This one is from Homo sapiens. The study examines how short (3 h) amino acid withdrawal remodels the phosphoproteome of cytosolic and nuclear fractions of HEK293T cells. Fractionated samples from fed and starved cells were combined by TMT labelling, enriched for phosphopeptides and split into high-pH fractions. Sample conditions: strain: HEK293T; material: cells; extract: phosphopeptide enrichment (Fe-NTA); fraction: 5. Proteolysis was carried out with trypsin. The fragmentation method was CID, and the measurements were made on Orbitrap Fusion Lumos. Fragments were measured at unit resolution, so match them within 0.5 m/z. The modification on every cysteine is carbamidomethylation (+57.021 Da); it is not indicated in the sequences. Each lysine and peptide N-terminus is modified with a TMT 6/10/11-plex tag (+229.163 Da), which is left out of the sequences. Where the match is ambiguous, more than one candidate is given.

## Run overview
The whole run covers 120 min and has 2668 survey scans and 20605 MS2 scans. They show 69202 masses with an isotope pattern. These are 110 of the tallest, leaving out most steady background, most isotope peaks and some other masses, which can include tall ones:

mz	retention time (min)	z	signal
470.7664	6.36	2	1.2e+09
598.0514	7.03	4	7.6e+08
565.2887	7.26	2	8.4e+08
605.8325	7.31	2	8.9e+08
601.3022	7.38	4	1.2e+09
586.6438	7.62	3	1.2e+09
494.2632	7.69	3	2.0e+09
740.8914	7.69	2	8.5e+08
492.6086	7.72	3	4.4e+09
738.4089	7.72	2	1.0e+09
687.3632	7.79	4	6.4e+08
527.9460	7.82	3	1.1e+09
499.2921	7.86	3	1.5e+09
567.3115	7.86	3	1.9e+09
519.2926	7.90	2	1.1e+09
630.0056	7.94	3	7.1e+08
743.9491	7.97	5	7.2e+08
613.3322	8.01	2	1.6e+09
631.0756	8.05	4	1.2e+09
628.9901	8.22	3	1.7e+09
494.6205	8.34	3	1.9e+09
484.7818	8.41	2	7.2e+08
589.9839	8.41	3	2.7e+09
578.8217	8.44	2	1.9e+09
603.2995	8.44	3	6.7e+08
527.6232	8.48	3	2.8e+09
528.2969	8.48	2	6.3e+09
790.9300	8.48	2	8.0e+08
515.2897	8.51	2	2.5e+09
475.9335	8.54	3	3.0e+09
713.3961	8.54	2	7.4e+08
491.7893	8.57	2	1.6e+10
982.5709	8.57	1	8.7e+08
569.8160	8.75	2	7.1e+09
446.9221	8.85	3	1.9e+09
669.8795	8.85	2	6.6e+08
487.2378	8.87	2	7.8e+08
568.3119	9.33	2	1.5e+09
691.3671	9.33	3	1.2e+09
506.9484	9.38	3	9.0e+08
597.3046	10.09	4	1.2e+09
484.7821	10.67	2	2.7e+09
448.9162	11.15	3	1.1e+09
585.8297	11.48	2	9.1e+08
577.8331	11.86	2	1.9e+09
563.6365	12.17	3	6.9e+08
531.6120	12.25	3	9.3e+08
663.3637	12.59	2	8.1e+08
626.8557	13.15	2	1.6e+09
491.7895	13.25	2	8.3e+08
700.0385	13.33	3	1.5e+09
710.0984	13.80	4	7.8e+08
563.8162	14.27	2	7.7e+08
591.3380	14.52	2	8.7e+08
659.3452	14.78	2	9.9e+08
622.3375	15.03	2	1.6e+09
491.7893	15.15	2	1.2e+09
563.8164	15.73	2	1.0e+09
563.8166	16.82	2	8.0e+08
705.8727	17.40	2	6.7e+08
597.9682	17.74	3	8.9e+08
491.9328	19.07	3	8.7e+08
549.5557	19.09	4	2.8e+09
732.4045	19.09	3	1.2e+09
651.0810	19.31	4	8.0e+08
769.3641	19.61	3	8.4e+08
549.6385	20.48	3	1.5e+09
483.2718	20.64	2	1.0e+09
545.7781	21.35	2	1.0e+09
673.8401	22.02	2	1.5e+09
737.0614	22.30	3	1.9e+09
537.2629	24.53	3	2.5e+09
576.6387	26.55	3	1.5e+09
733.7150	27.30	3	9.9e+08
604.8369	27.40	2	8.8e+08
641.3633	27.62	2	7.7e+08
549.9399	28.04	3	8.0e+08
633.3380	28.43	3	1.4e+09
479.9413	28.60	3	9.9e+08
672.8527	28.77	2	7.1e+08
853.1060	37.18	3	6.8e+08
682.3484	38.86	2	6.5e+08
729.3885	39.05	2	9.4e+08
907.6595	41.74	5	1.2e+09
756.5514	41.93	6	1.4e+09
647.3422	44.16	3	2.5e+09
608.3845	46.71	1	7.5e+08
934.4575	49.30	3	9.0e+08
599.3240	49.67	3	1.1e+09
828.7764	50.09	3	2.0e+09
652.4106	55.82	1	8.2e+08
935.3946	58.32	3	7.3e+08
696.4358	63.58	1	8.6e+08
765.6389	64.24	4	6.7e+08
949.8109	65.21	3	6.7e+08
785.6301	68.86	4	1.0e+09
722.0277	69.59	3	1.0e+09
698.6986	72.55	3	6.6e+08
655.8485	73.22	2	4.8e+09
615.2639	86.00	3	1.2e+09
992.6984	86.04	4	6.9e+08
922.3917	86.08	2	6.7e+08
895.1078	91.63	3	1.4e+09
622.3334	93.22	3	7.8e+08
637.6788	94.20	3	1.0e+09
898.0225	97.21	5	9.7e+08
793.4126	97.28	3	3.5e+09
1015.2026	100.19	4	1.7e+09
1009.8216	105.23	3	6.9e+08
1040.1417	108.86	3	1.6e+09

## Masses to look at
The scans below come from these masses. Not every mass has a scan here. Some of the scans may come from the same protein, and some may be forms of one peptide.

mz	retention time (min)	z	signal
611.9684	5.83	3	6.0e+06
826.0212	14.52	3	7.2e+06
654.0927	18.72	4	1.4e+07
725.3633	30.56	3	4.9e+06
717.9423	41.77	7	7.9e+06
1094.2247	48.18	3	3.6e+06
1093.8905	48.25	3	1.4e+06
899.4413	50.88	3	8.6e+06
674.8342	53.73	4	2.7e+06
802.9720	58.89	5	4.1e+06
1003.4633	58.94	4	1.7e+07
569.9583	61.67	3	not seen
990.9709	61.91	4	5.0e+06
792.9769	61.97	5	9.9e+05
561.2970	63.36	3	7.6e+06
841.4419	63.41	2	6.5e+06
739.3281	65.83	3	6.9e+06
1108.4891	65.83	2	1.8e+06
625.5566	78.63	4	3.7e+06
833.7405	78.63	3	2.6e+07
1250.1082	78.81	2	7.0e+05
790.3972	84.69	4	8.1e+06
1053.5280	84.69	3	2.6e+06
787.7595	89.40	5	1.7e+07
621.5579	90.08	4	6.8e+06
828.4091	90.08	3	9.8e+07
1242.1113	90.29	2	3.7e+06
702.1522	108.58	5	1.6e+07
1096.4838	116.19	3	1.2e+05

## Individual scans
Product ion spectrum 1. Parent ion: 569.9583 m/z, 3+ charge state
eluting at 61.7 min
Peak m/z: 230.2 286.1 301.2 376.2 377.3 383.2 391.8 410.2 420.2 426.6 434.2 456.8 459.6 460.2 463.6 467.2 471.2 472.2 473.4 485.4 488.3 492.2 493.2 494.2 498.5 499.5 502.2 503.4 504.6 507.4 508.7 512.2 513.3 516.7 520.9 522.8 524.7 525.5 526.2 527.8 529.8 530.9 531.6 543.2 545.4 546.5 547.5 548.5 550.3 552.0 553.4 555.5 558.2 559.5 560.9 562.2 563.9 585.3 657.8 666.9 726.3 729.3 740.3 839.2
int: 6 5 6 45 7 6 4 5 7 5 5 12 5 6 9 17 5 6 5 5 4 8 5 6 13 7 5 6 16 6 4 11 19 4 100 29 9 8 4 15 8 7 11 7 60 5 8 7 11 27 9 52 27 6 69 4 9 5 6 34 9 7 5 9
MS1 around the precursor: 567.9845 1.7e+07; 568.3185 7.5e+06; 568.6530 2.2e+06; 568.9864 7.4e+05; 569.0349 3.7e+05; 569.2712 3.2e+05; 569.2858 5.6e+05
Peak identities: y(1) +K 376.2 | b(4) 726.3 | b(5) +L 839.2 | b(6)++ +S 463.6 | b(7)++ +D 520.9 | b(9)++ +QY 666.9 | b(7)-H3PO4++ 472.2 | b(7)-H2O++ 512.2 | precursor-H2O+++ 563.9 | y(1) 13C 377.3
Match: SIS(ph)ELSDQYK (confidence 55%) / S(ph)ISELSDQYK (confidence 35%)

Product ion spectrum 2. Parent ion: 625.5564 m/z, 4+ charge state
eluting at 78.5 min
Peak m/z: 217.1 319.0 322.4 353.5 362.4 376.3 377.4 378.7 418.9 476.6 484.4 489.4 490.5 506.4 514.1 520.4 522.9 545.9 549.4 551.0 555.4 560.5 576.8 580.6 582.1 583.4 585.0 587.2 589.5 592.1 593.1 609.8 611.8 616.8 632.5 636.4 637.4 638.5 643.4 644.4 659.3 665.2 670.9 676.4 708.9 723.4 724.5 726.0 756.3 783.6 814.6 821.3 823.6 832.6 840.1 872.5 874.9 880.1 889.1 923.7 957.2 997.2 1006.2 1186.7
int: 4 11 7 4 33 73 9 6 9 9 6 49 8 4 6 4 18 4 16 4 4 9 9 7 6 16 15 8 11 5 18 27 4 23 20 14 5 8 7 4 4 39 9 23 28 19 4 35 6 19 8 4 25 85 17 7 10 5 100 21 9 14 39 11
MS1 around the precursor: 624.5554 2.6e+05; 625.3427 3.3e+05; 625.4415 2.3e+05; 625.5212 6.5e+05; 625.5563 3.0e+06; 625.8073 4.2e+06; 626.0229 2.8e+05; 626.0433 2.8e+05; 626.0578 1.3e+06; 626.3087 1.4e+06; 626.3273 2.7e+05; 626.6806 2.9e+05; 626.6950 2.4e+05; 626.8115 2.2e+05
Peak identities: y(1) +K 376.3 | y(2) +L 489.4 | y(3) +M(ox) 636.4 | y(3)++ 319.0 | y(4) +S 723.4 | y(4)++ 362.4 | y(5)++ +I 418.9 | y(6)++ +D 476.6 | b(7)++ 520.4 | b(8)++ +E 585.0 | b(12)++ 832.6 | b(13)++ +I 889.1 | b(15)++ +SM(ox) 1006.2 | y(8)-H3PO4++ 560.5 | b(3)-H2O 549.4 | b(10)-H3PO4++ 676.4 | b(12)-H3PO4++ 783.6 | b(12)-H2O++ 823.6 | b(13)-H3PO4++ 840.1 | b(14)-H2O++ 923.7 | b(15)-H3PO4++ 957.2 | b(15)-H2O++ 997.2 | y(1) 13C 377.4 | y(2) 13C 490.5 | y(3) 13C 637.4 | y(4) 13C 724.5
Match: SHILEDDENS(ph)VDISM(ox)LK (confidence 98%)

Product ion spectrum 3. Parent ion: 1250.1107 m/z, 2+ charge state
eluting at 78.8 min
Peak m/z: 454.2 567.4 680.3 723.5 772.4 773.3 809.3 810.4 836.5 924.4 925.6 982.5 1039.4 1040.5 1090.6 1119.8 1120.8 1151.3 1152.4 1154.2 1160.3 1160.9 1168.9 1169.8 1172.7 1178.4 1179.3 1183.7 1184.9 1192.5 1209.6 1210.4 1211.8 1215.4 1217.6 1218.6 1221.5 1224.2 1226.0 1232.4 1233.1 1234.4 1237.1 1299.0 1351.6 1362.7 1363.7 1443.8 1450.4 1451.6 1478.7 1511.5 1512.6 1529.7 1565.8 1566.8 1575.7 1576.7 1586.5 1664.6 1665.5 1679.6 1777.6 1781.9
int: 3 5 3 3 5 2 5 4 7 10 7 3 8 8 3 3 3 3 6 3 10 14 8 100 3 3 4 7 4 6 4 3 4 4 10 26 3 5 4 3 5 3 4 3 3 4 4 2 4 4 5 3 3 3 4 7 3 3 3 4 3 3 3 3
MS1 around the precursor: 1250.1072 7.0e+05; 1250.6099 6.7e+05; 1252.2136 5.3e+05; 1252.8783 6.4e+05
Peak identities: y(4) 723.5 | y(5) +I 836.5 | y(8) +S(ph)VD 1217.6 | y(11) +DEN 1575.7 | b(2) +SH 454.2 | b(3) +I 567.4 | b(4) +L 680.3 | b(5) +E 809.3 | b(6) +D 924.4 | b(7) +D 1039.4 | y(8)-H3PO4 1119.8 | y(10)-H3PO4 1362.7 | y(10)-NH3 1443.8 | b(10)-H3PO4 1351.6 | b(12)-H3PO4 1565.8 | b(5) 13C 810.4 | b(6) 13C 925.6 | y(8)-H3PO4 13C 1120.8 | y(10)-H3PO4 13C 1363.7 | y(11) 13C 1576.7
Match: SHILEDDENS(ph)VDISM(ox)LK (confidence 99%)

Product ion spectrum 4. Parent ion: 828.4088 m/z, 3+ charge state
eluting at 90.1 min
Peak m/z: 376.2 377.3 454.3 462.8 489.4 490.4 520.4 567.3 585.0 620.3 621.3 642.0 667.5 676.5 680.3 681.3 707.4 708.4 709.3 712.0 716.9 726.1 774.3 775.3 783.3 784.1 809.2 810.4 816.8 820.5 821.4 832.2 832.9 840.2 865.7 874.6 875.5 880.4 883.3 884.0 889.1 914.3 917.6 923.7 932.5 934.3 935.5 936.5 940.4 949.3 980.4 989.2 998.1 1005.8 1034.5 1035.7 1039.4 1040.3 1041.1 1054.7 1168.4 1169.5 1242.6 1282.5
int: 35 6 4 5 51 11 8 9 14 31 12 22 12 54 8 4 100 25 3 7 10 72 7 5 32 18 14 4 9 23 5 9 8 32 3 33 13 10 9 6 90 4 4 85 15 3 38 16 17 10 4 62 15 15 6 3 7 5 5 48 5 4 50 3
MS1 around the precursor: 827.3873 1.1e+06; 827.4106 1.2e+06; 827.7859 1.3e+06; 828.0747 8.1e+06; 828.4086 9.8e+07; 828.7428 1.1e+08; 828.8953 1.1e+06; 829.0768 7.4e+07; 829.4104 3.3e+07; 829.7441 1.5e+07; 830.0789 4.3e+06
Relative to scan 2, the neutral mass is about 15.99 Da lighter. Recurring here: that scan's b(7)++, b(8)++, b(12)++, b(13)++, y(1) and y(2). Moved by the same mass, divided by the ion's charge: scan 2's b(15)++ to 998.1, y(3) to 620.3, y(4) to 707.4.
Peak identities: y(1) +K 376.2 | y(2) +L 489.4 | y(3) +M 620.3 | y(4) +S 707.4 | y(5) +I 820.5 | y(6) +D 935.5 | y(7) +V 1034.5 | b(2) +SH 454.3 | b(3) +I 567.3 | b(4) +L 680.3 | b(6)++ +ED 462.8 | b(7) +D 1039.4 | b(7)++ 520.4 | b(8) +E 1168.4 | b(8)++ 585.0 | b(9) +N 1282.5 | b(9)++ 642.0 | b(12)++ +S(ph)VD 832.2 | b(13)++ +I 889.1 | b(14)++ +S 932.5 | b(15)++ +M 998.1 | b(16)++ +L 1054.7 | y(6)-H2O 917.6 | b(10)-H3PO4++ 676.5 | b(11)-H3PO4++ 726.1 | b(12)-H3PO4++ 783.3 | b(13)-H3PO4++ 840.2 | b(14)-H3PO4++ 883.3 | b(16)-H3PO4++ 1005.8 | y(1) 13C 377.3 | y(2) 13C 490.4 | y(3) 13C 621.3 | b(4) 13C 681.3 | y(4) 13C 708.4 | y(5) 13C 821.4 | y(6) 13C 936.5 | y(7) 13C 1035.7 | b(7) 13C 1040.3 | b(8) 13C 1169.5
Match: SHILEDDENS(ph)VDISMLK (confidence 99%)

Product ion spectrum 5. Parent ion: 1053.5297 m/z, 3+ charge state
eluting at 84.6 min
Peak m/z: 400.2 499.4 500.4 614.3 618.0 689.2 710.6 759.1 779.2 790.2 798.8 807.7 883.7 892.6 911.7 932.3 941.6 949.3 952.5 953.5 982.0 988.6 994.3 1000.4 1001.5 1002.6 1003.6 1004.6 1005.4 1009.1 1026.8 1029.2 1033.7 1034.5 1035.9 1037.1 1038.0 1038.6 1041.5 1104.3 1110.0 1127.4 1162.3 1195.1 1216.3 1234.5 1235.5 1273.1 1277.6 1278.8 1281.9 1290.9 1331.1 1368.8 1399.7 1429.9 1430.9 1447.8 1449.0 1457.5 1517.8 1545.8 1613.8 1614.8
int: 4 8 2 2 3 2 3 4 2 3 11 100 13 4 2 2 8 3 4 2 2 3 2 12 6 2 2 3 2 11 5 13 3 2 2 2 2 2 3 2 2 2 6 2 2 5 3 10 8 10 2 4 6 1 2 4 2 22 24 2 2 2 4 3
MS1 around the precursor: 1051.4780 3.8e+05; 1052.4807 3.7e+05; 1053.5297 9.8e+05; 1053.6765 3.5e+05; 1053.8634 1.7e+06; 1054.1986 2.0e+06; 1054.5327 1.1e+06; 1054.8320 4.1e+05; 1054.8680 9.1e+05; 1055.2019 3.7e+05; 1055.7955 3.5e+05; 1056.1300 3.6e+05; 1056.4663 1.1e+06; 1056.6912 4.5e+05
Peak identities: y(6) 689.2 | y(7) +T 790.2 | y(9) +PL 1000.4 | y(11) +PH 1234.5 | y(16) 1613.8 | y(16)++ 807.7 | y(18)++ +ST(ph) 941.6 | b(2) +VA 400.2 | b(3) +V 499.4 | b(8) 952.5 | b(11) +PLD 1277.6 | y(18)-H3PO4++ 892.6 | y(18)-H2O++ 932.3 | y(25)-H2O++ 1273.1 | b(13)-H3PO4 1447.8 | y(16)-NH3++ or y(16)-H2O++ 798.8 | b(3) 13C 500.4 | b(8) 13C 953.5 | y(9) 13C 1001.5 | y(16) 13C 1614.8
Match: VAVPTGPTPLDST(ph)PPGGAPHPLTGQEEAR (confidence 75%) / VAVPTGPTPLDS(ph)TPPGGAPHPLTGQEEAR (confidence 25%)

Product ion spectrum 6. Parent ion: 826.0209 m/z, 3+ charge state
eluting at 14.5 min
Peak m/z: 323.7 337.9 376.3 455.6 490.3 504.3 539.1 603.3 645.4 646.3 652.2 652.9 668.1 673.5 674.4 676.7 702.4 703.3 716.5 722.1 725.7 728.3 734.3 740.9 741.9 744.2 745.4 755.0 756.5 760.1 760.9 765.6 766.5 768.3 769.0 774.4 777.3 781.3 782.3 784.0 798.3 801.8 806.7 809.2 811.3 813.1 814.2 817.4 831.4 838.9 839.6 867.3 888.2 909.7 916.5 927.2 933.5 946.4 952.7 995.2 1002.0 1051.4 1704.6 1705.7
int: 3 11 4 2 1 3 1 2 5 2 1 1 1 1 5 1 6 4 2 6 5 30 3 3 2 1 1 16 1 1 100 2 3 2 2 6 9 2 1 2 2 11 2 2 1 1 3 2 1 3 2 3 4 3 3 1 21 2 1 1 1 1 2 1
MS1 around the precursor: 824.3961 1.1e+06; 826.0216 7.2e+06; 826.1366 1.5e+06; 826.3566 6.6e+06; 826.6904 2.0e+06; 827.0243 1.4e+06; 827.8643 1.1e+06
Peak identities: y(1) +K 376.3 | y(4) +PGD 645.4 | y(5) +G 702.4 | y(7) +DE 946.4 | b(2) +SK 674.4 | b(2)++ 337.9 | b(10)++ 888.2 | y(11)-H2O++ 760.9 | y(13)-H3PO4 1704.6 | b(5)-H3PO4++ 504.3 | b(9)-H3PO4++ 774.4 | b(10)-H3PO4++ 838.9 | b(11)-H3PO4++ 867.3 | y(4) 13C 646.3 | y(5) 13C 703.3
Match: SKPS(ph)S(ph)S(ph)EEDEGPGDK (confidence 90%)

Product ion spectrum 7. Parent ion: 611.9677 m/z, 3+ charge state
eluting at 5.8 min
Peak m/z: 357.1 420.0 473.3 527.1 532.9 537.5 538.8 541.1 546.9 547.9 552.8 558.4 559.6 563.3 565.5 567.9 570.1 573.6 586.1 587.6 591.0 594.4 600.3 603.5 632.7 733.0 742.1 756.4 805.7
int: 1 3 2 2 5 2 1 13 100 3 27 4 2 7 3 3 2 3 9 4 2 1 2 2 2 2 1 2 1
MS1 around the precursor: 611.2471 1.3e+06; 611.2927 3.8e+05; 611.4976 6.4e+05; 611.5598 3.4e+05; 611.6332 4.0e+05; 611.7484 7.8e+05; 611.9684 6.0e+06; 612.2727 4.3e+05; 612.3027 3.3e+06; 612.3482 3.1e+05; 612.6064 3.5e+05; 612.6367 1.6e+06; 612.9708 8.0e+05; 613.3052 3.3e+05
Peak identities: no assignments
Match: unidentified

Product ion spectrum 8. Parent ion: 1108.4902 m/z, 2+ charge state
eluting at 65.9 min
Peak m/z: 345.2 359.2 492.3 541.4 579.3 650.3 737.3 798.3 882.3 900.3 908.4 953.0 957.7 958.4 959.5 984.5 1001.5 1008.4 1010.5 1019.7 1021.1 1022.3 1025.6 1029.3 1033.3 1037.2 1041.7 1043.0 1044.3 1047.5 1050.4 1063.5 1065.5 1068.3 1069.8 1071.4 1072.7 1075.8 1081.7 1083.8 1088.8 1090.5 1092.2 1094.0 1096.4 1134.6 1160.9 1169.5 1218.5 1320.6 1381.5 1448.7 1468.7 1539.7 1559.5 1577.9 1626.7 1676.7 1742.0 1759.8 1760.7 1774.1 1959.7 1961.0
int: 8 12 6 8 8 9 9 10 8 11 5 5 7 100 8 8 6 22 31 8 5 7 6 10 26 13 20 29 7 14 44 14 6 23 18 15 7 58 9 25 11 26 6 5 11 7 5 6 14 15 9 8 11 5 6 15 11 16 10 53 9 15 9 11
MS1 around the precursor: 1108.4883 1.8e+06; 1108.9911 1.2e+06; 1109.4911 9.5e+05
Peak identities: y(3) +PSR 359.2 | y(8) 1025.6 | y(10) +SG 1169.5 | b(1) +D 345.2 | b(2) +F 492.3 | b(3) +S 579.3 | b(4) +A 650.3 | b(5) +S 737.3 | b(6) +Y 900.3 | b(7) +F 1047.5 | b(8) +S 1134.6 | b(10) +GE 1320.6 | b(11) +Q 1448.7 | b(13) +EV 1676.7 | y(5)-H3PO4 541.4 | y(7)-H3PO4 798.3 | y(8)-NH3 1008.4 | y(9)-H3PO4 984.5 | y(9)-NH3 1065.5 | y(10)-H3PO4 1071.4 | y(11)-H3PO4 1218.5 | y(12)-H3PO4 1381.5 | y(13)-H3PO4 1468.7 | y(14)-H3PO4 1539.7 | y(15)-H3PO4 1626.7 | b(6)-H2O 882.3 | b(12)-H2O 1559.5 | b(14)-H3PO4 1759.8 | b(14)-H3PO4 13C 1760.7
Match: DFSASYFSGEQEVT(ph)PSR (confidence 95%)

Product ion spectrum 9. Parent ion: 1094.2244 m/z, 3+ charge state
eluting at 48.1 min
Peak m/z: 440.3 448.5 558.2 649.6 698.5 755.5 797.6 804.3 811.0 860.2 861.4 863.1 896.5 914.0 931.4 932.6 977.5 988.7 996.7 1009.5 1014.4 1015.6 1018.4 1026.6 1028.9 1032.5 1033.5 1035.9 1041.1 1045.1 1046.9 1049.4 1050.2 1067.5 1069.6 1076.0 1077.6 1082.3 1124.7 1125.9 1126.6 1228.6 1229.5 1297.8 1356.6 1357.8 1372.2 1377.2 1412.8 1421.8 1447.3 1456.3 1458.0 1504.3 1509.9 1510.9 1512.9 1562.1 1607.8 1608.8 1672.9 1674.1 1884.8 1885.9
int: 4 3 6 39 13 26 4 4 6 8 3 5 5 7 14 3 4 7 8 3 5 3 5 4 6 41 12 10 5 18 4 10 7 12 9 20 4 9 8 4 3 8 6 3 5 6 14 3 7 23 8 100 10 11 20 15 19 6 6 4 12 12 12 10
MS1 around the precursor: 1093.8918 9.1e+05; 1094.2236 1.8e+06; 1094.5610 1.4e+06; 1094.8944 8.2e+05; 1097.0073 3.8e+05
Peak identities: y(10)++ 698.5 | y(12) +PD 1607.8 | y(16)++ 1026.6 | y(18)++ +PV 1124.7 | b(3) +EAQ 558.2 | b(7) 931.4 | b(8) +T 1032.5 | b(10) +PV 1228.6 | b(11) +Q 1356.6 | b(12) +T 1458.0 | b(14) +SQ 1672.9 | b(16) +PD 1884.8 | b(22)++ 1372.2 | y(4)-H3PO4 440.3 | y(5)-H3PO4 797.6 | y(6)-H3PO4 896.5 | y(7)-H3PO4 1009.5 | y(10)-H3PO4 1297.8 | y(10)-H3PO4++ 649.6 | y(12)-H3PO4 1509.9 | y(12)-H3PO4++ 755.5 | y(14)-H3PO4++ 863.1 | b(8)-H2O 1014.4 | b(24)-H3PO4++ 1456.3 | b(25)-H3PO4++ 1504.3 | y(17)-H2O++ or y(17)-NH3++ 1067.5 | y(17)++ or y(18)-H3PO4++ 1076.0 | b(7) 13C 932.6 | b(8)-H2O 13C 1015.6 | b(8) 13C 1033.5 | b(10) 13C 1229.5 | y(12) 13C 1608.8 | b(14) 13C 1674.1 | b(16) 13C 1885.9
Match: EAQSSQATPVQTSQPDSSNIVKVS(ph)PR picked at isotope +1 (confidence 80%) / EAQSSQATPVQTSQ(deam)PDSSNIVKVS(ph)PR (confidence 10%)

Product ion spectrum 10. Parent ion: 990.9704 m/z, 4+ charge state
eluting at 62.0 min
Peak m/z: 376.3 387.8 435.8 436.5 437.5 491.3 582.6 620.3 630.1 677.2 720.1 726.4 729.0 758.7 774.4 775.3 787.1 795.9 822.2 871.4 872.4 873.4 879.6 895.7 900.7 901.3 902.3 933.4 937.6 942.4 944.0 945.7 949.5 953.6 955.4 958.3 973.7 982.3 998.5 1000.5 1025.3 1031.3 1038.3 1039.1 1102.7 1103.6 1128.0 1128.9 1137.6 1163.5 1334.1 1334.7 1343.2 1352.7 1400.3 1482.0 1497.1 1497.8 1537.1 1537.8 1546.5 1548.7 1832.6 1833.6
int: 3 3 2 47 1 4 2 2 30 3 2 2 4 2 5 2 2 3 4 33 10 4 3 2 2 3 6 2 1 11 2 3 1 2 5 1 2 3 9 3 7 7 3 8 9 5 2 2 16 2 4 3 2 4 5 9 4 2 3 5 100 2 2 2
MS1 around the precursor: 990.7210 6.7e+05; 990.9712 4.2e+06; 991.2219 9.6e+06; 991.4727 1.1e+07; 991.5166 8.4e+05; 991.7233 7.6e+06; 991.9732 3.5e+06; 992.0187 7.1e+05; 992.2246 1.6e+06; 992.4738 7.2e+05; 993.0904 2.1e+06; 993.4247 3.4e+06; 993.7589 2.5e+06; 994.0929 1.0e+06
Peak identities: y(1) +K 376.3 | y(2) +D 491.3 | y(4) +GE 677.2 | y(5) +P 774.4 | y(5)++ 387.8 | y(6) +P 871.4 | y(6)++ 436.5 | y(7) +E 1000.5 | y(12)++ 795.9 | y(13)++ +S(ph) 879.6 | b(7) 901.3 | b(8)++ +K 630.1 | b(10)++ +PT 729.0 | b(12)++ +GE 822.2 | b(13)++ +C 902.3 | b(14)++ +S 945.7 | b(17)++ +GEQ 1102.7 | y(17)-H3PO4++ 1031.3 | y(23)-H3PO4++ 1482.0 | y(5) 13C 775.3 | y(6) 13C 872.4
Match: ITETGAVKPTGECSGEQS(ph)PDTNYEPPGEDK (confidence 90%) / ITETGAVKPTGECSGEQSPDT(ph)NYEPPGEDK (confidence 5%)

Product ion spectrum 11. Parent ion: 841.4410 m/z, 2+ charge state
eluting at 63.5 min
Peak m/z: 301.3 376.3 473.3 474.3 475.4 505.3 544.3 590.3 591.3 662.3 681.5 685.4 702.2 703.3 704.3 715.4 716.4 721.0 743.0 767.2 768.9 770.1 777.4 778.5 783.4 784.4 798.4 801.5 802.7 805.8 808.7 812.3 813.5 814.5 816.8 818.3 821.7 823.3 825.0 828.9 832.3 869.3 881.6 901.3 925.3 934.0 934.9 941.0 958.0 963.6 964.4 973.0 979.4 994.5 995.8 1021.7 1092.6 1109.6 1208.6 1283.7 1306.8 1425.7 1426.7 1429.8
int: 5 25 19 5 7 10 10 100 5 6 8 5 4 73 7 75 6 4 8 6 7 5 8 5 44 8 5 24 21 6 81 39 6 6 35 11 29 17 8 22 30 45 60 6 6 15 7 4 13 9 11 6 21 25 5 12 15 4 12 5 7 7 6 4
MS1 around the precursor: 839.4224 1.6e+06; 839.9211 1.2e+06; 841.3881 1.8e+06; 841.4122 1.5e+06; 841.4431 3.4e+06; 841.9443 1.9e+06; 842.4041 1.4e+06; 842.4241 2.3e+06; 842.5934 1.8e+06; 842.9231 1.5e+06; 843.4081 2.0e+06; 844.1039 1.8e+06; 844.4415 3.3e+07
Peak identities: y(1) +K 376.3 | y(2) +E 505.3 | y(4) +PL 715.4 | y(6) +PS(ph) 979.4 | y(7) +L 1092.6 | b(1) +A 301.3 | b(4) +SSD 590.3 | b(5) +L 703.3 | y(6)-H3PO4 881.6 | y(7)-H3PO4 994.5 | y(8)-H3PO4 1109.6 | y(10)-H3PO4 1283.7 | b(5)-H2O 685.4 | b(7)-H3PO4 869.3 | b(10)-H3PO4 1208.6 | precursor-H2O++ 832.3 | b(4) 13C 591.3 | b(5) 13C 704.3 | y(4) 13C 716.4
Match: ASSDLPS(ph)PLEK (confidence 99%)

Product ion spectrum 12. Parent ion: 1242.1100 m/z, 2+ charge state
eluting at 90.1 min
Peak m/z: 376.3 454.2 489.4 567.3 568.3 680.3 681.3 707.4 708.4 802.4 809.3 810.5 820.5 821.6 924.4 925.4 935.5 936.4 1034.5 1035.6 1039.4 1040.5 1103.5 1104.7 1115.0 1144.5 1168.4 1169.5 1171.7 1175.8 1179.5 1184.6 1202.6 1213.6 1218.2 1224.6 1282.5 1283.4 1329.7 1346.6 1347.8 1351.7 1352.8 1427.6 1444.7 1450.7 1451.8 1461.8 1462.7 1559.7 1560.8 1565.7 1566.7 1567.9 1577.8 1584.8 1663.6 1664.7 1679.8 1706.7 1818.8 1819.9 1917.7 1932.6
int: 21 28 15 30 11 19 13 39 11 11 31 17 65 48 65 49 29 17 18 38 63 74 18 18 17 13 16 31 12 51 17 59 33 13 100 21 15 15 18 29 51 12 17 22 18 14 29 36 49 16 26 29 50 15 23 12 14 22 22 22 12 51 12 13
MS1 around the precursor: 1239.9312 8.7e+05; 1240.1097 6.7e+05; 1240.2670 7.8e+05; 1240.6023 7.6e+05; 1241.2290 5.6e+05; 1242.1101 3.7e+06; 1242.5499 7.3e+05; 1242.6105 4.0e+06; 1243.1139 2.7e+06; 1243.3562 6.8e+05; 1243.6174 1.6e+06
Same neutral mass as scan 4, in a different charge state and at about the same time. Shared peaks include scan 4's b(8), b(9), y(1), y(2), y(4), y(5), y(6) and y(7).
Peak identities: y(1) +K 376.3 | y(2) +L 489.4 | y(4) +SM 707.4 | y(5) +I 820.5 | y(6) +D 935.5 | y(7) +V 1034.5 | y(10) +ENS(ph) 1444.7 | y(11) +D 1559.7 | b(2) +SH 454.2 | b(3) +I 567.3 | b(4) +L 680.3 | b(5) +E 809.3 | b(6) +D 924.4 | b(7) +D 1039.4 | b(8) +E 1168.4 | b(9) +N 1282.5 | b(12) +S(ph)VD 1663.6 | y(5)-H2O 802.4 | y(8)-H3PO4 1103.5 | y(10)-H3PO4 1346.6 | y(10)-NH3 1427.6 | y(11)-H3PO4 1461.8 | y(14)-H3PO4 1818.8 | b(11)-H3PO4 1450.7 | b(12)-H3PO4 1565.7 | b(3) 13C 568.3 | y(4) 13C 708.4 | b(5) 13C 810.5 | b(6) 13C 925.4 | y(6) 13C 936.4
Match: SHILEDDENS(ph)VDISMLK (confidence 99%)

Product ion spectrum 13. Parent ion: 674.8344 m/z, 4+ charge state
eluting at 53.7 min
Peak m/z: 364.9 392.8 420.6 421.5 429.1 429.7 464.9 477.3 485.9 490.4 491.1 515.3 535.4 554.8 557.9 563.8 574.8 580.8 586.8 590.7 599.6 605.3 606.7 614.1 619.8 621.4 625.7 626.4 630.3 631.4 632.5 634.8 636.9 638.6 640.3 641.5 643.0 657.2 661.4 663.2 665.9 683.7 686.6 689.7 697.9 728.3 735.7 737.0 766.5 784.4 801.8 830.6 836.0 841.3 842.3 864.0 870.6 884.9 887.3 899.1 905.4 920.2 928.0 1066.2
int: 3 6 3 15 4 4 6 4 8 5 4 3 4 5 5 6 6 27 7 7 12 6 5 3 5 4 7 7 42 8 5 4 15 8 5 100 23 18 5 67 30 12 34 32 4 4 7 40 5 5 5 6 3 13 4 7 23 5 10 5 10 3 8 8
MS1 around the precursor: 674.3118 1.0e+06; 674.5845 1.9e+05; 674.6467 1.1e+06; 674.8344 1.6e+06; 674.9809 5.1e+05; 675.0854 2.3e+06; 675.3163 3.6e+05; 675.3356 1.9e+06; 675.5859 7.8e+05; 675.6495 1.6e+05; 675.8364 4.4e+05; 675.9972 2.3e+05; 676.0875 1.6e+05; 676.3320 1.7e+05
Peak identities: y(2) +TK 477.3 | y(8)++ 599.6 | y(9)++ +S 643.0 | y(10)++ +S 686.6 | y(11)++ +T 737.0 | y(13)++ +S(ph)E 884.9 | y(15)+++ +GS 638.6 | y(17)+++ +PG 689.7 | b(3) +LTA 515.3 | b(4) +D 630.3 | b(6) +PG 784.4 | b(7) +G 841.3 | b(7)++ 421.5 | b(11)++ 663.2 | y(13)-H3PO4++ 836.0 | b(6)-H2O 766.5 | b(4) 13C 631.4 | b(7) 13C 842.3
Match: LTADPGGSS(ph)ETSSQVLENHTK (confidence 80%) / LTADPGGS(ph)SETSSQVLENHTK (confidence 15%)

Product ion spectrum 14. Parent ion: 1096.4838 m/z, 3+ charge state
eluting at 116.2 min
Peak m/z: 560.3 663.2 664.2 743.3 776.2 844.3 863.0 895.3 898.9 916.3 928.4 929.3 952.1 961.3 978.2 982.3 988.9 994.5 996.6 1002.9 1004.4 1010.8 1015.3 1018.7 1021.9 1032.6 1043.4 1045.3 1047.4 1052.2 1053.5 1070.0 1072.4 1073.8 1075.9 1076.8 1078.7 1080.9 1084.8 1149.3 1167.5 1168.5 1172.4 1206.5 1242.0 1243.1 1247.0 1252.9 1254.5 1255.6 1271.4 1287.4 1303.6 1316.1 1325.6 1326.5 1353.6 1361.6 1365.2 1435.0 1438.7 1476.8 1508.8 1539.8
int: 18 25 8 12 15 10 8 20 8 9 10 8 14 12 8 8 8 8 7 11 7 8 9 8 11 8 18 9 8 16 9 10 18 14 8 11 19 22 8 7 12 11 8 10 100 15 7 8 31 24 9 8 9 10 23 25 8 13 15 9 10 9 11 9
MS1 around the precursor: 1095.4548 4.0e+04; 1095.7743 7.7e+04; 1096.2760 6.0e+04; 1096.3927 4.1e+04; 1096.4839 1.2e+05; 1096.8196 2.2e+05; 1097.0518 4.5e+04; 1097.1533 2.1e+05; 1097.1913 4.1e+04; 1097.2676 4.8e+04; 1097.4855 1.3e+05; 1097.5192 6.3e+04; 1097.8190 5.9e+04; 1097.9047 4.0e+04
Peak identities: y(5) 663.2 | y(6) +I 776.2 | y(9) +DFE 1167.5 | y(10) +S 1254.5 | y(11) +A 1325.6 | y(12) +L 1438.7 | y(13) +T 1539.8 | y(14)++ +F 844.3 | y(16)++ +SE 952.1 | y(18)++ +ED 1073.8 | y(21)++ +S(ph)LD 1271.4 | y(26)+++ 996.6 | b(4) 560.3 | b(16)++ 982.3 | y(9)-H2O 1149.3 | b(7)-H2O 895.3 | b(8)-H3PO4 928.4 | b(9)-H3PO4 1043.4 | b(10)-H3PO4 1172.4 | b(11)-H3PO4 1287.4 | y(5) 13C 664.2 | y(9) 13C 1168.5 | y(10) 13C 1255.6
Match: ASGDGES(ph)LDEDSEFTLASDFEIGHFFR (confidence 90%) / AS(ph)GDGESLDEDSEFTLASDFEIGHFFR (confidence 5%)

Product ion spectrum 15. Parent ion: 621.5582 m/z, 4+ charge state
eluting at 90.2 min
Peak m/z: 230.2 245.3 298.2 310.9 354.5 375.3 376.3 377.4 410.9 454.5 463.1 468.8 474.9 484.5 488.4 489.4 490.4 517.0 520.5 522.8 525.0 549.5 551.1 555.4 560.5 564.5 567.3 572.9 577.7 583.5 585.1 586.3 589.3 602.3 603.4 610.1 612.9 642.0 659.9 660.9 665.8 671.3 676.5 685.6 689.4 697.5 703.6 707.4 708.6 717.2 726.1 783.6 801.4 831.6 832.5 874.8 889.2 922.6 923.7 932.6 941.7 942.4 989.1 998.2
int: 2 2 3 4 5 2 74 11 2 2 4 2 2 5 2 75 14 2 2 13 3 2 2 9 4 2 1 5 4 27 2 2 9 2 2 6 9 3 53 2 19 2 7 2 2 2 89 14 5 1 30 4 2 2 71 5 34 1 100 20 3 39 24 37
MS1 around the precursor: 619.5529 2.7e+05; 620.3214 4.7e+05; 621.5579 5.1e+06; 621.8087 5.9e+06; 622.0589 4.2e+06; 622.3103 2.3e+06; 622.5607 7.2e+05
Same neutral mass as scan 4, at another charge and at about the same time. The peaks in common include that scan's b(9)++, b(12)++, b(13)++, b(14)++, b(15)++, y(1), y(2) and y(4).
Peak identities: y(1) +K 376.3 | y(2) +L 489.4 | y(3)++ +M 310.9 | y(4) +S 707.4 | y(4)++ 354.5 | y(5)++ +I 410.9 | b(7)++ 520.5 | b(8)++ +E 585.1 | b(9)++ +N 642.0 | b(12)++ +S(ph)VD 832.5 | b(13)++ +I 889.2 | b(14)++ +S 932.6 | b(15)++ +M 998.2 | y(4)-H2O 689.4 | b(10)-H3PO4++ 676.5 | b(12)-H3PO4++ 783.6 | b(14)-H2O++ 923.7 | b(15)-H2O++ 989.1 | y(1) 13C 377.4 | y(2) 13C 490.4
Match: SHILEDDENS(ph)VDISMLK (confidence 99%)

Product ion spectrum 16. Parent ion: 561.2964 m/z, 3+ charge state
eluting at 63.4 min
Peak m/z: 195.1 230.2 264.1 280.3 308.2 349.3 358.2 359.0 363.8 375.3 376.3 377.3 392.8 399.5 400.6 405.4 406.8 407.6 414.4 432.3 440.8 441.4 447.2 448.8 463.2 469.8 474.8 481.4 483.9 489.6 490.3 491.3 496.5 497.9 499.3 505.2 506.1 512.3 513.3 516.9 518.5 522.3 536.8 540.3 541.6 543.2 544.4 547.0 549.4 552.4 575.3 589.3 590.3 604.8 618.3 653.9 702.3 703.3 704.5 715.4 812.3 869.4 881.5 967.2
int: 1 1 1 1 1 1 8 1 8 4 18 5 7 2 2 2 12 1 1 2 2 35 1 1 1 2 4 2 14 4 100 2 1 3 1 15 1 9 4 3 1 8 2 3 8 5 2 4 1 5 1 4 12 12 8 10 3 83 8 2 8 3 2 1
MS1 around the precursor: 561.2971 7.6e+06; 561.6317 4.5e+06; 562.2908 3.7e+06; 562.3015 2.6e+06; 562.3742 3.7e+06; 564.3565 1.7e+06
Same neutral mass as scan 11, at another charge and at about the same time. Recurring here: scan 11's b(4), b(5), y(1) and y(2).
Peak identities: y(1) +K 376.3 | y(2) +E 505.2 | y(3) +L 618.3 | y(6)++ +PS(ph)P 490.3 | y(7)++ +L 547.0 | b(4) 590.3 | b(5) +L 703.3 | b(9)++ 589.3 | b(10)++ +E 653.9 | y(5)-H3PO4++ 392.8 | y(6)-H3PO4 881.5 | y(7)-H3PO4++ 497.9 | b(7)-H3PO4 869.4 | b(8)-H3PO4++ 483.9 | b(9)-H3PO4++ 540.3 | y(6)-H3PO4++ or y(5)++ 441.4 | b(10)-H3PO4++ or y(8)++ 604.8 | y(1) 13C 377.3 | y(2) 13C 506.1 | b(5) 13C 704.5
Match: ASSDLPS(ph)PLEK (confidence 99%)

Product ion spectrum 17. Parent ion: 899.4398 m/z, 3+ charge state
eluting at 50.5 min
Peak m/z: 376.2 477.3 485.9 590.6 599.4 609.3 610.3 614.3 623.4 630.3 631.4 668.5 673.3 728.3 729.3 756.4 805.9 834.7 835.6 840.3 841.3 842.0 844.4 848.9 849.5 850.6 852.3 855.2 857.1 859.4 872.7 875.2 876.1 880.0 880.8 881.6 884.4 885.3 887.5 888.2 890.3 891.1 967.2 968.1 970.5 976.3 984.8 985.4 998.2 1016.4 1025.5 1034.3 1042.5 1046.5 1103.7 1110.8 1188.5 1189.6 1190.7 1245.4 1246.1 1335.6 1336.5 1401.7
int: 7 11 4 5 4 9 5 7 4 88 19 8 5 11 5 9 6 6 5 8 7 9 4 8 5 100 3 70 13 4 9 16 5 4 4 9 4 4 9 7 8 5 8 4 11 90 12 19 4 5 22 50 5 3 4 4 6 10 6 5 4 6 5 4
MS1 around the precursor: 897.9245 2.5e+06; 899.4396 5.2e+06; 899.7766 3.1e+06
Peak identities: y(1) +K 376.2 | y(2) +T 477.3 | y(3) +H 614.3 | y(4) +N 728.3 | y(6) +LE 970.5 | y(8)++ +QV 599.4 | y(17)++ 1034.3 | b(4) 630.3 | b(11)++ 623.4 | b(13)-H3PO4 1401.7 | b(15)-H2O++ 855.2 | a(6) 756.4 | b(17)-H2O++ or y(16)-H2O++ 976.3 | b(17)++ or y(17)-H3PO4++ 984.8 | b(4) 13C 631.4 | y(4) 13C 729.3
Match: LTADPGGSSETSS(ph)QVLENHTK (confidence 50%) / LTADPGGSSETS(ph)SQVLENHTK (confidence 30%) / LTADPGGSS(ph)ETSSQVLENHTK (confidence 10%)

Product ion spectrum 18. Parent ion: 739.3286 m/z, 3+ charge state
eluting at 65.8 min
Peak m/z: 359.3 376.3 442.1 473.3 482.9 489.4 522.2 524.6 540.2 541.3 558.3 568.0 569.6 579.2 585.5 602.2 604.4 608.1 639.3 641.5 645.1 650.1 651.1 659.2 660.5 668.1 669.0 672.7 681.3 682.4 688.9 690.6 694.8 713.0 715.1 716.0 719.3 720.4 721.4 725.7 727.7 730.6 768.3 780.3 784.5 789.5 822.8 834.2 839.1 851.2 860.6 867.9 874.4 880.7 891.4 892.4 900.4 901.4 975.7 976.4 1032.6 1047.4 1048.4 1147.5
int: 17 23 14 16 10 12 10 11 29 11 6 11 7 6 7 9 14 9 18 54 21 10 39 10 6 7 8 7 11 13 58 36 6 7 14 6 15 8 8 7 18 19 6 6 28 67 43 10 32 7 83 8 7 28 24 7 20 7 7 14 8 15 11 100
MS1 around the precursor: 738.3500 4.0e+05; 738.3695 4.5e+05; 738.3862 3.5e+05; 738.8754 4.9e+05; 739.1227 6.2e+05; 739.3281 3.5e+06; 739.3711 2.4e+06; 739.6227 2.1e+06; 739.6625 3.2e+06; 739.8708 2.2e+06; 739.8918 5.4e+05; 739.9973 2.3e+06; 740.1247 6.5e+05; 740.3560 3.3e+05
Same neutral mass as scan 8, at another charge and at about the same time. Shared peaks include scan 8's b(3), b(6), b(7) and y(3).
Peak identities: y(3) +PSR 359.3 | y(4) +T(ph) 540.2 | y(5) +V 639.3 | y(6) +E 768.3 | y(10)++ 585.5 | y(11)++ +F 659.2 | b(3) +DFS 579.2 | b(6) +ASY 900.4 | b(7) +F 1047.4 | b(8)++ +S 568.0 | b(12)++ 789.5 | b(13)++ +V 839.1 | y(4)-H3PO4 442.1 | y(4)-H2O 522.2 | b(5)-H2O 719.3 | b(14)-H3PO4++ 880.7 | b(5)-H2O 13C 720.4 | b(6) 13C 901.4 | b(7) 13C 1048.4
Match: DFSASYFSGEQEVT(ph)PSR (confidence 85%) / DFSASYFSGEQEVTPS(ph)R (confidence 5%)

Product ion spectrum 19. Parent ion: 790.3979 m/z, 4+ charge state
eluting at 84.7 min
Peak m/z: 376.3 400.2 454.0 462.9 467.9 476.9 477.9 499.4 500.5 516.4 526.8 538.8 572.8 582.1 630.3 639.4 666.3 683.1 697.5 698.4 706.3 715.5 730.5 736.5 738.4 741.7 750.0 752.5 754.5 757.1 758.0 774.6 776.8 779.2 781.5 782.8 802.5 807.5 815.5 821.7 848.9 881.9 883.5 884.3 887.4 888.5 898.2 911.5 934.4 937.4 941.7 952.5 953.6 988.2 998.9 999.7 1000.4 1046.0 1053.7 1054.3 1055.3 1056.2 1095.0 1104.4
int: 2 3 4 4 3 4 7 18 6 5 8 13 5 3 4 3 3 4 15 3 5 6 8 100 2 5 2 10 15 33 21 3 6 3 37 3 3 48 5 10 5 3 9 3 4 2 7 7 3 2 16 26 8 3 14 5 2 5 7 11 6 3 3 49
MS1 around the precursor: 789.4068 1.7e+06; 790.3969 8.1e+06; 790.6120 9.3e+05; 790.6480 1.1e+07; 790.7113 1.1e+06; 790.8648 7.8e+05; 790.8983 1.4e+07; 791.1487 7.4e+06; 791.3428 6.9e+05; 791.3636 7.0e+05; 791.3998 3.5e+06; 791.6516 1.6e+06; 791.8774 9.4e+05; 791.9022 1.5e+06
Peak identities: y(9) 1000.4 | y(16)++ 807.5 | y(16)+++ 538.8 | y(18)++ +ST(ph) 941.7 | y(19)++ +D 998.9 | y(21)++ +PL 1104.4 | b(2) +VA 400.2 | b(3) +V 499.4 | b(5) +PT 697.5 | b(6) +G 754.5 | b(8) +PT 952.5 | y(21)+++ or b(6)-H2O 736.5 | b(15)-H3PO4++ or y(24)+++ 821.7 | b(3) 13C 500.5 | b(5) 13C 698.4 | b(8) 13C 953.6
Match: VAVPTGPTPLDST(ph)PPGGAPHPLTGQEEAR (confidence 80%)

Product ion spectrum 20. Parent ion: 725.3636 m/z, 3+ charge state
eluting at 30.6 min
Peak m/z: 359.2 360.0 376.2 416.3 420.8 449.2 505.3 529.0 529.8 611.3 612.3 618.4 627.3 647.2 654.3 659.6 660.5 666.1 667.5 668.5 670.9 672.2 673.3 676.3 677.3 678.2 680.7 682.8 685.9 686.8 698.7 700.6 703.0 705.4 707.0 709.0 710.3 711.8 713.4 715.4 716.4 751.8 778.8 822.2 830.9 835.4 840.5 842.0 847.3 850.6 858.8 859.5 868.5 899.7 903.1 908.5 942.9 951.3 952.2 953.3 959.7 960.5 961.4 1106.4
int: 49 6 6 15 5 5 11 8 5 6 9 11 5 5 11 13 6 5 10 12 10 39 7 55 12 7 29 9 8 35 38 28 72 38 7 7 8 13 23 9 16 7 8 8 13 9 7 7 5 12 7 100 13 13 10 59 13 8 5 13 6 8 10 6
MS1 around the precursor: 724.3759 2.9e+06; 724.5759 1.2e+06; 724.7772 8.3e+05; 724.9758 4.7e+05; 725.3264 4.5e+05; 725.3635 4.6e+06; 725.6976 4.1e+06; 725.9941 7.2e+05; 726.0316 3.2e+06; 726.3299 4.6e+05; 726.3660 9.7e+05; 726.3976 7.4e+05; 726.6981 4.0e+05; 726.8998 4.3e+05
Peak identities: y(3) +SPR 359.2 | y(6) +PTD 672.2 | y(10)++ 611.3 | b(2) +SV 416.3 | b(4) +PV 612.3 | b(6) +NN 840.5 | b(10)++ 668.5 | b(14)++ 908.5 | y(6)-H2O 654.3 | y(8)-H3PO4++ 449.2 | y(9)-H2O 1106.4 | b(11)-H3PO4++ 703.0 | b(13)-H2O++ 842.0 | b(14)-H3PO4++ 859.5 | b(15)-H3PO4++ 903.1 | b(15)-H2O++ 942.9 | y(3) 13C 360.0 | y(6) 13C 673.3
Match: SVPVNNLPERS(ph)PTDSPR (confidence 99%)

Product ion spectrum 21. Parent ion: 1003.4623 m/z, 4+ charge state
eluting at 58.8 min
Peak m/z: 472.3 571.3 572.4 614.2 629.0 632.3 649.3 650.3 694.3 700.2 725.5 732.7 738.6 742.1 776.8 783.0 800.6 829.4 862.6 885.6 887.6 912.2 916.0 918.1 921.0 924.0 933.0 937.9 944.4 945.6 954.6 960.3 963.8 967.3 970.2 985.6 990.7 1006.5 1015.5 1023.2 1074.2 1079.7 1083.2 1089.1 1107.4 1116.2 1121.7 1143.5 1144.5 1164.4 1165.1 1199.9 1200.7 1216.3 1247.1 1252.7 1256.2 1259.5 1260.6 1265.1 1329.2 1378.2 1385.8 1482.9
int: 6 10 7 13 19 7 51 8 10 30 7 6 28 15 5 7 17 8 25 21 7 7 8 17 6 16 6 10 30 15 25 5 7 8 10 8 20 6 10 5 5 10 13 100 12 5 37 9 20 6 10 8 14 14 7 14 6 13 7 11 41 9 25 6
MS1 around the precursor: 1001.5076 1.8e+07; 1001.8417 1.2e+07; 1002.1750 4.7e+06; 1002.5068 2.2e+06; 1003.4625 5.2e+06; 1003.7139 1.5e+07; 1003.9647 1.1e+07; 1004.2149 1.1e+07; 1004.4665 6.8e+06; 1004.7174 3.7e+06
Peak identities: y(6) 649.3 | y(7) +K 1006.5 | y(8) +H 1143.5 | y(9)++ +I 629.0 | y(11) +PE 1482.9 | y(11)++ 742.1 | y(15)++ 1107.4 | y(15)+++ 738.6 | y(17)+++ +AD 800.6 | y(19)+++ +GE 862.6 | y(20)+++ +S(ph) 918.1 | b(2) +NQ 472.3 | b(3) +V 571.3 | b(5) +EE 829.4 | b(6) +D 944.4 | b(7) +A 1015.5 | b(8) +E 1144.5 | b(9) +D 1259.5 | b(20)++ 1378.2 | b(23)+++ +IHK 1121.7 | y(6)-NH3 632.3 | b(18)-H3PO4++ 1216.3 | b(20)-H3PO4++ 1329.2 | b(23)-H3PO4+++ 1089.1 | b(4) or y(14)+++ 700.2 | y(10) or b(21)-H3PO4++ 1385.8 | y(6) 13C 650.3 | b(6) 13C 945.6 | b(9) 13C 1260.6
Match: NQVEEDAEDS(ph)GEADDEEKPEIHKPGQNSF (confidence 99%)

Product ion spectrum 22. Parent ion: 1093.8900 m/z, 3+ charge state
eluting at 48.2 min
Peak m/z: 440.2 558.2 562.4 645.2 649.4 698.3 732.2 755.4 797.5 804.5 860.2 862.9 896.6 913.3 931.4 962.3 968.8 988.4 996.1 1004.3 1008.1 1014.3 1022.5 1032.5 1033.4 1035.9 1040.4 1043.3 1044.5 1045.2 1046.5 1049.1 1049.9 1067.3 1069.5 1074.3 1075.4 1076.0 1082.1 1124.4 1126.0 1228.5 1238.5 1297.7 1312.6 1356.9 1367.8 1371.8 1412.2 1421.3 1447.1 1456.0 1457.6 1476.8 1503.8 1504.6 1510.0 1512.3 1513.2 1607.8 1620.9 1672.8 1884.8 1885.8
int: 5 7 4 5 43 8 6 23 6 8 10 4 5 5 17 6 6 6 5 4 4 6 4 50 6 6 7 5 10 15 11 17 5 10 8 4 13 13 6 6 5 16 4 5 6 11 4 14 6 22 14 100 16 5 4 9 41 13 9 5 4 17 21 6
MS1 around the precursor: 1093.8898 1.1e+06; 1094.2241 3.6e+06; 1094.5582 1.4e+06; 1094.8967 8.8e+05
Peak identities: y(10)++ 698.3 | y(12) +PD 1607.8 | y(12)++ 804.5 | y(15)++ +TSQ 962.3 | y(17)++ +VQ 1076.0 | y(18)++ +P 1124.4 | b(3) +EAQ 558.2 | b(4) +S 645.2 | b(5) +S 732.2 | b(6) +Q 860.2 | b(7) +A 931.4 | b(8) +T 1032.5 | b(10) +PV 1228.5 | b(12) +QT 1457.6 | b(14) +SQ 1672.8 | b(16) +PD 1884.8 | b(22)++ 1371.8 | b(23)++ +V 1421.3 | y(4)-H3PO4 440.2 | y(5)-H3PO4 797.5 | y(6)-H3PO4 896.6 | y(8)-H3PO4++ 562.4 | y(10)-H3PO4 1297.7 | y(10)-H3PO4++ 649.4 | y(12)-H3PO4++ 755.4 | y(14)-H3PO4++ 862.9 | y(19)-H3PO4++ 1126.0 | y(23)-H3PO4++ 1312.6 | b(24)-H3PO4++ 1456.0 | y(17)-H2O++ or y(17)-NH3++ 1067.3 | b(24)++ or b(25)-H3PO4++ 1504.6 | b(8) 13C 1033.4 | b(16) 13C 1885.8
Match: EAQSSQATPVQTSQPDSSNIVKVS(ph)PR (confidence 99%)

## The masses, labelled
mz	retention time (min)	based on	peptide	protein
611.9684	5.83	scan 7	unknown	-
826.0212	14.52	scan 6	SKPS(ph)S(ph)S(ph)EEDEGPGDK	XPC
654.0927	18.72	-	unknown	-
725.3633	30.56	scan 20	SVPVNNLPERS(ph)PTDSPR	CENPF
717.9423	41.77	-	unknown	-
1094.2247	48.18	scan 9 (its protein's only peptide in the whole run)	EAQSSQATPVQTSQPDSSNIVKVS(ph)PR picked at isotope +1 (uncertain)	XRN1 (rests on one peptide)
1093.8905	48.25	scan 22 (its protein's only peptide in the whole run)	EAQSSQATPVQTSQPDSSNIVKVS(ph)PR	XRN1 (rests on one peptide)
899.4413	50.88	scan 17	LTADPGGSSETSS(ph)QVLENHTK (site uncertain)	XPC
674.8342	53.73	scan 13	LTADPGGSS(ph)ETSSQVLENHTK (site uncertain)	XPC
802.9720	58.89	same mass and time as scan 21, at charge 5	NQVEEDAEDS(ph)GEADDEEKPEIHKPGQNSF	WDHD1
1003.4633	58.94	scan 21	NQVEEDAEDS(ph)GEADDEEKPEIHKPGQNSF	WDHD1
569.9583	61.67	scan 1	SIS(ph)ELSDQYK (site uncertain)	CENPF
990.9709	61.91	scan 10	ITETGAVKPTGECSGEQS(ph)PDTNYEPPGEDK (site uncertain)	CENPF
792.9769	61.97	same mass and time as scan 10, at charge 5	ITETGAVKPTGECSGEQS(ph)PDTNYEPPGEDK (site uncertain)	CENPF
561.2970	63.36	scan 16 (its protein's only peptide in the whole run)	ASSDLPS(ph)PLEK	ALX4 (rests on one peptide)
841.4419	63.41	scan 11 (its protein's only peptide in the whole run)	ASSDLPS(ph)PLEK	ALX4 (rests on one peptide)
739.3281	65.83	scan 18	DFSASYFSGEQEVT(ph)PSR (site uncertain)	CENPF
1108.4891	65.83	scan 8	DFSASYFSGEQEVT(ph)PSR	CENPF
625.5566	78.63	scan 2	SHILEDDENS(ph)VDISM(ox)LK	WDHD1
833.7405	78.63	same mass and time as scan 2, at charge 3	SHILEDDENS(ph)VDISM(ox)LK	WDHD1
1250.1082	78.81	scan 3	SHILEDDENS(ph)VDISM(ox)LK	WDHD1
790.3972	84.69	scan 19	VAVPTGPTPLDST(ph)PPGGAPHPLTGQEEAR (uncertain)	USP19, if the peptide is right
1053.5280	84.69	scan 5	VAVPTGPTPLDST(ph)PPGGAPHPLTGQEEAR (site uncertain)	USP19
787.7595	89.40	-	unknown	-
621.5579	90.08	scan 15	SHILEDDENS(ph)VDISMLK	WDHD1
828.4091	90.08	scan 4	SHILEDDENS(ph)VDISMLK	WDHD1
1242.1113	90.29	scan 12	SHILEDDENS(ph)VDISMLK	WDHD1
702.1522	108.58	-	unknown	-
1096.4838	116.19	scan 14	ASGDGES(ph)LDEDSEFTLASDFEIGHFFR (site uncertain)	NAP1L4

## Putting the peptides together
- Scans 1, 8, 10, 18 and 20: 4 peptides of Centromere protein F (CENPF, P49454). These scans cover residues 240-256, 1010-1019, 1709-1738 and 3069-3085 of its 3114 residues.
- Scans 2, 3, 4, 12, 15 and 21: 2 peptides of WD repeat and HMG-box DNA-binding protein 1 (WDHD1, O75717). These scans cover residues 374-390 and 859-887 of its 1129 residues.
- Scans 6, 13 and 17: 2 peptides of DNA repair protein complementing XP-C cells (XPC, Q01831). These scans cover residues 339-359 and 394-408 of its 940 residues.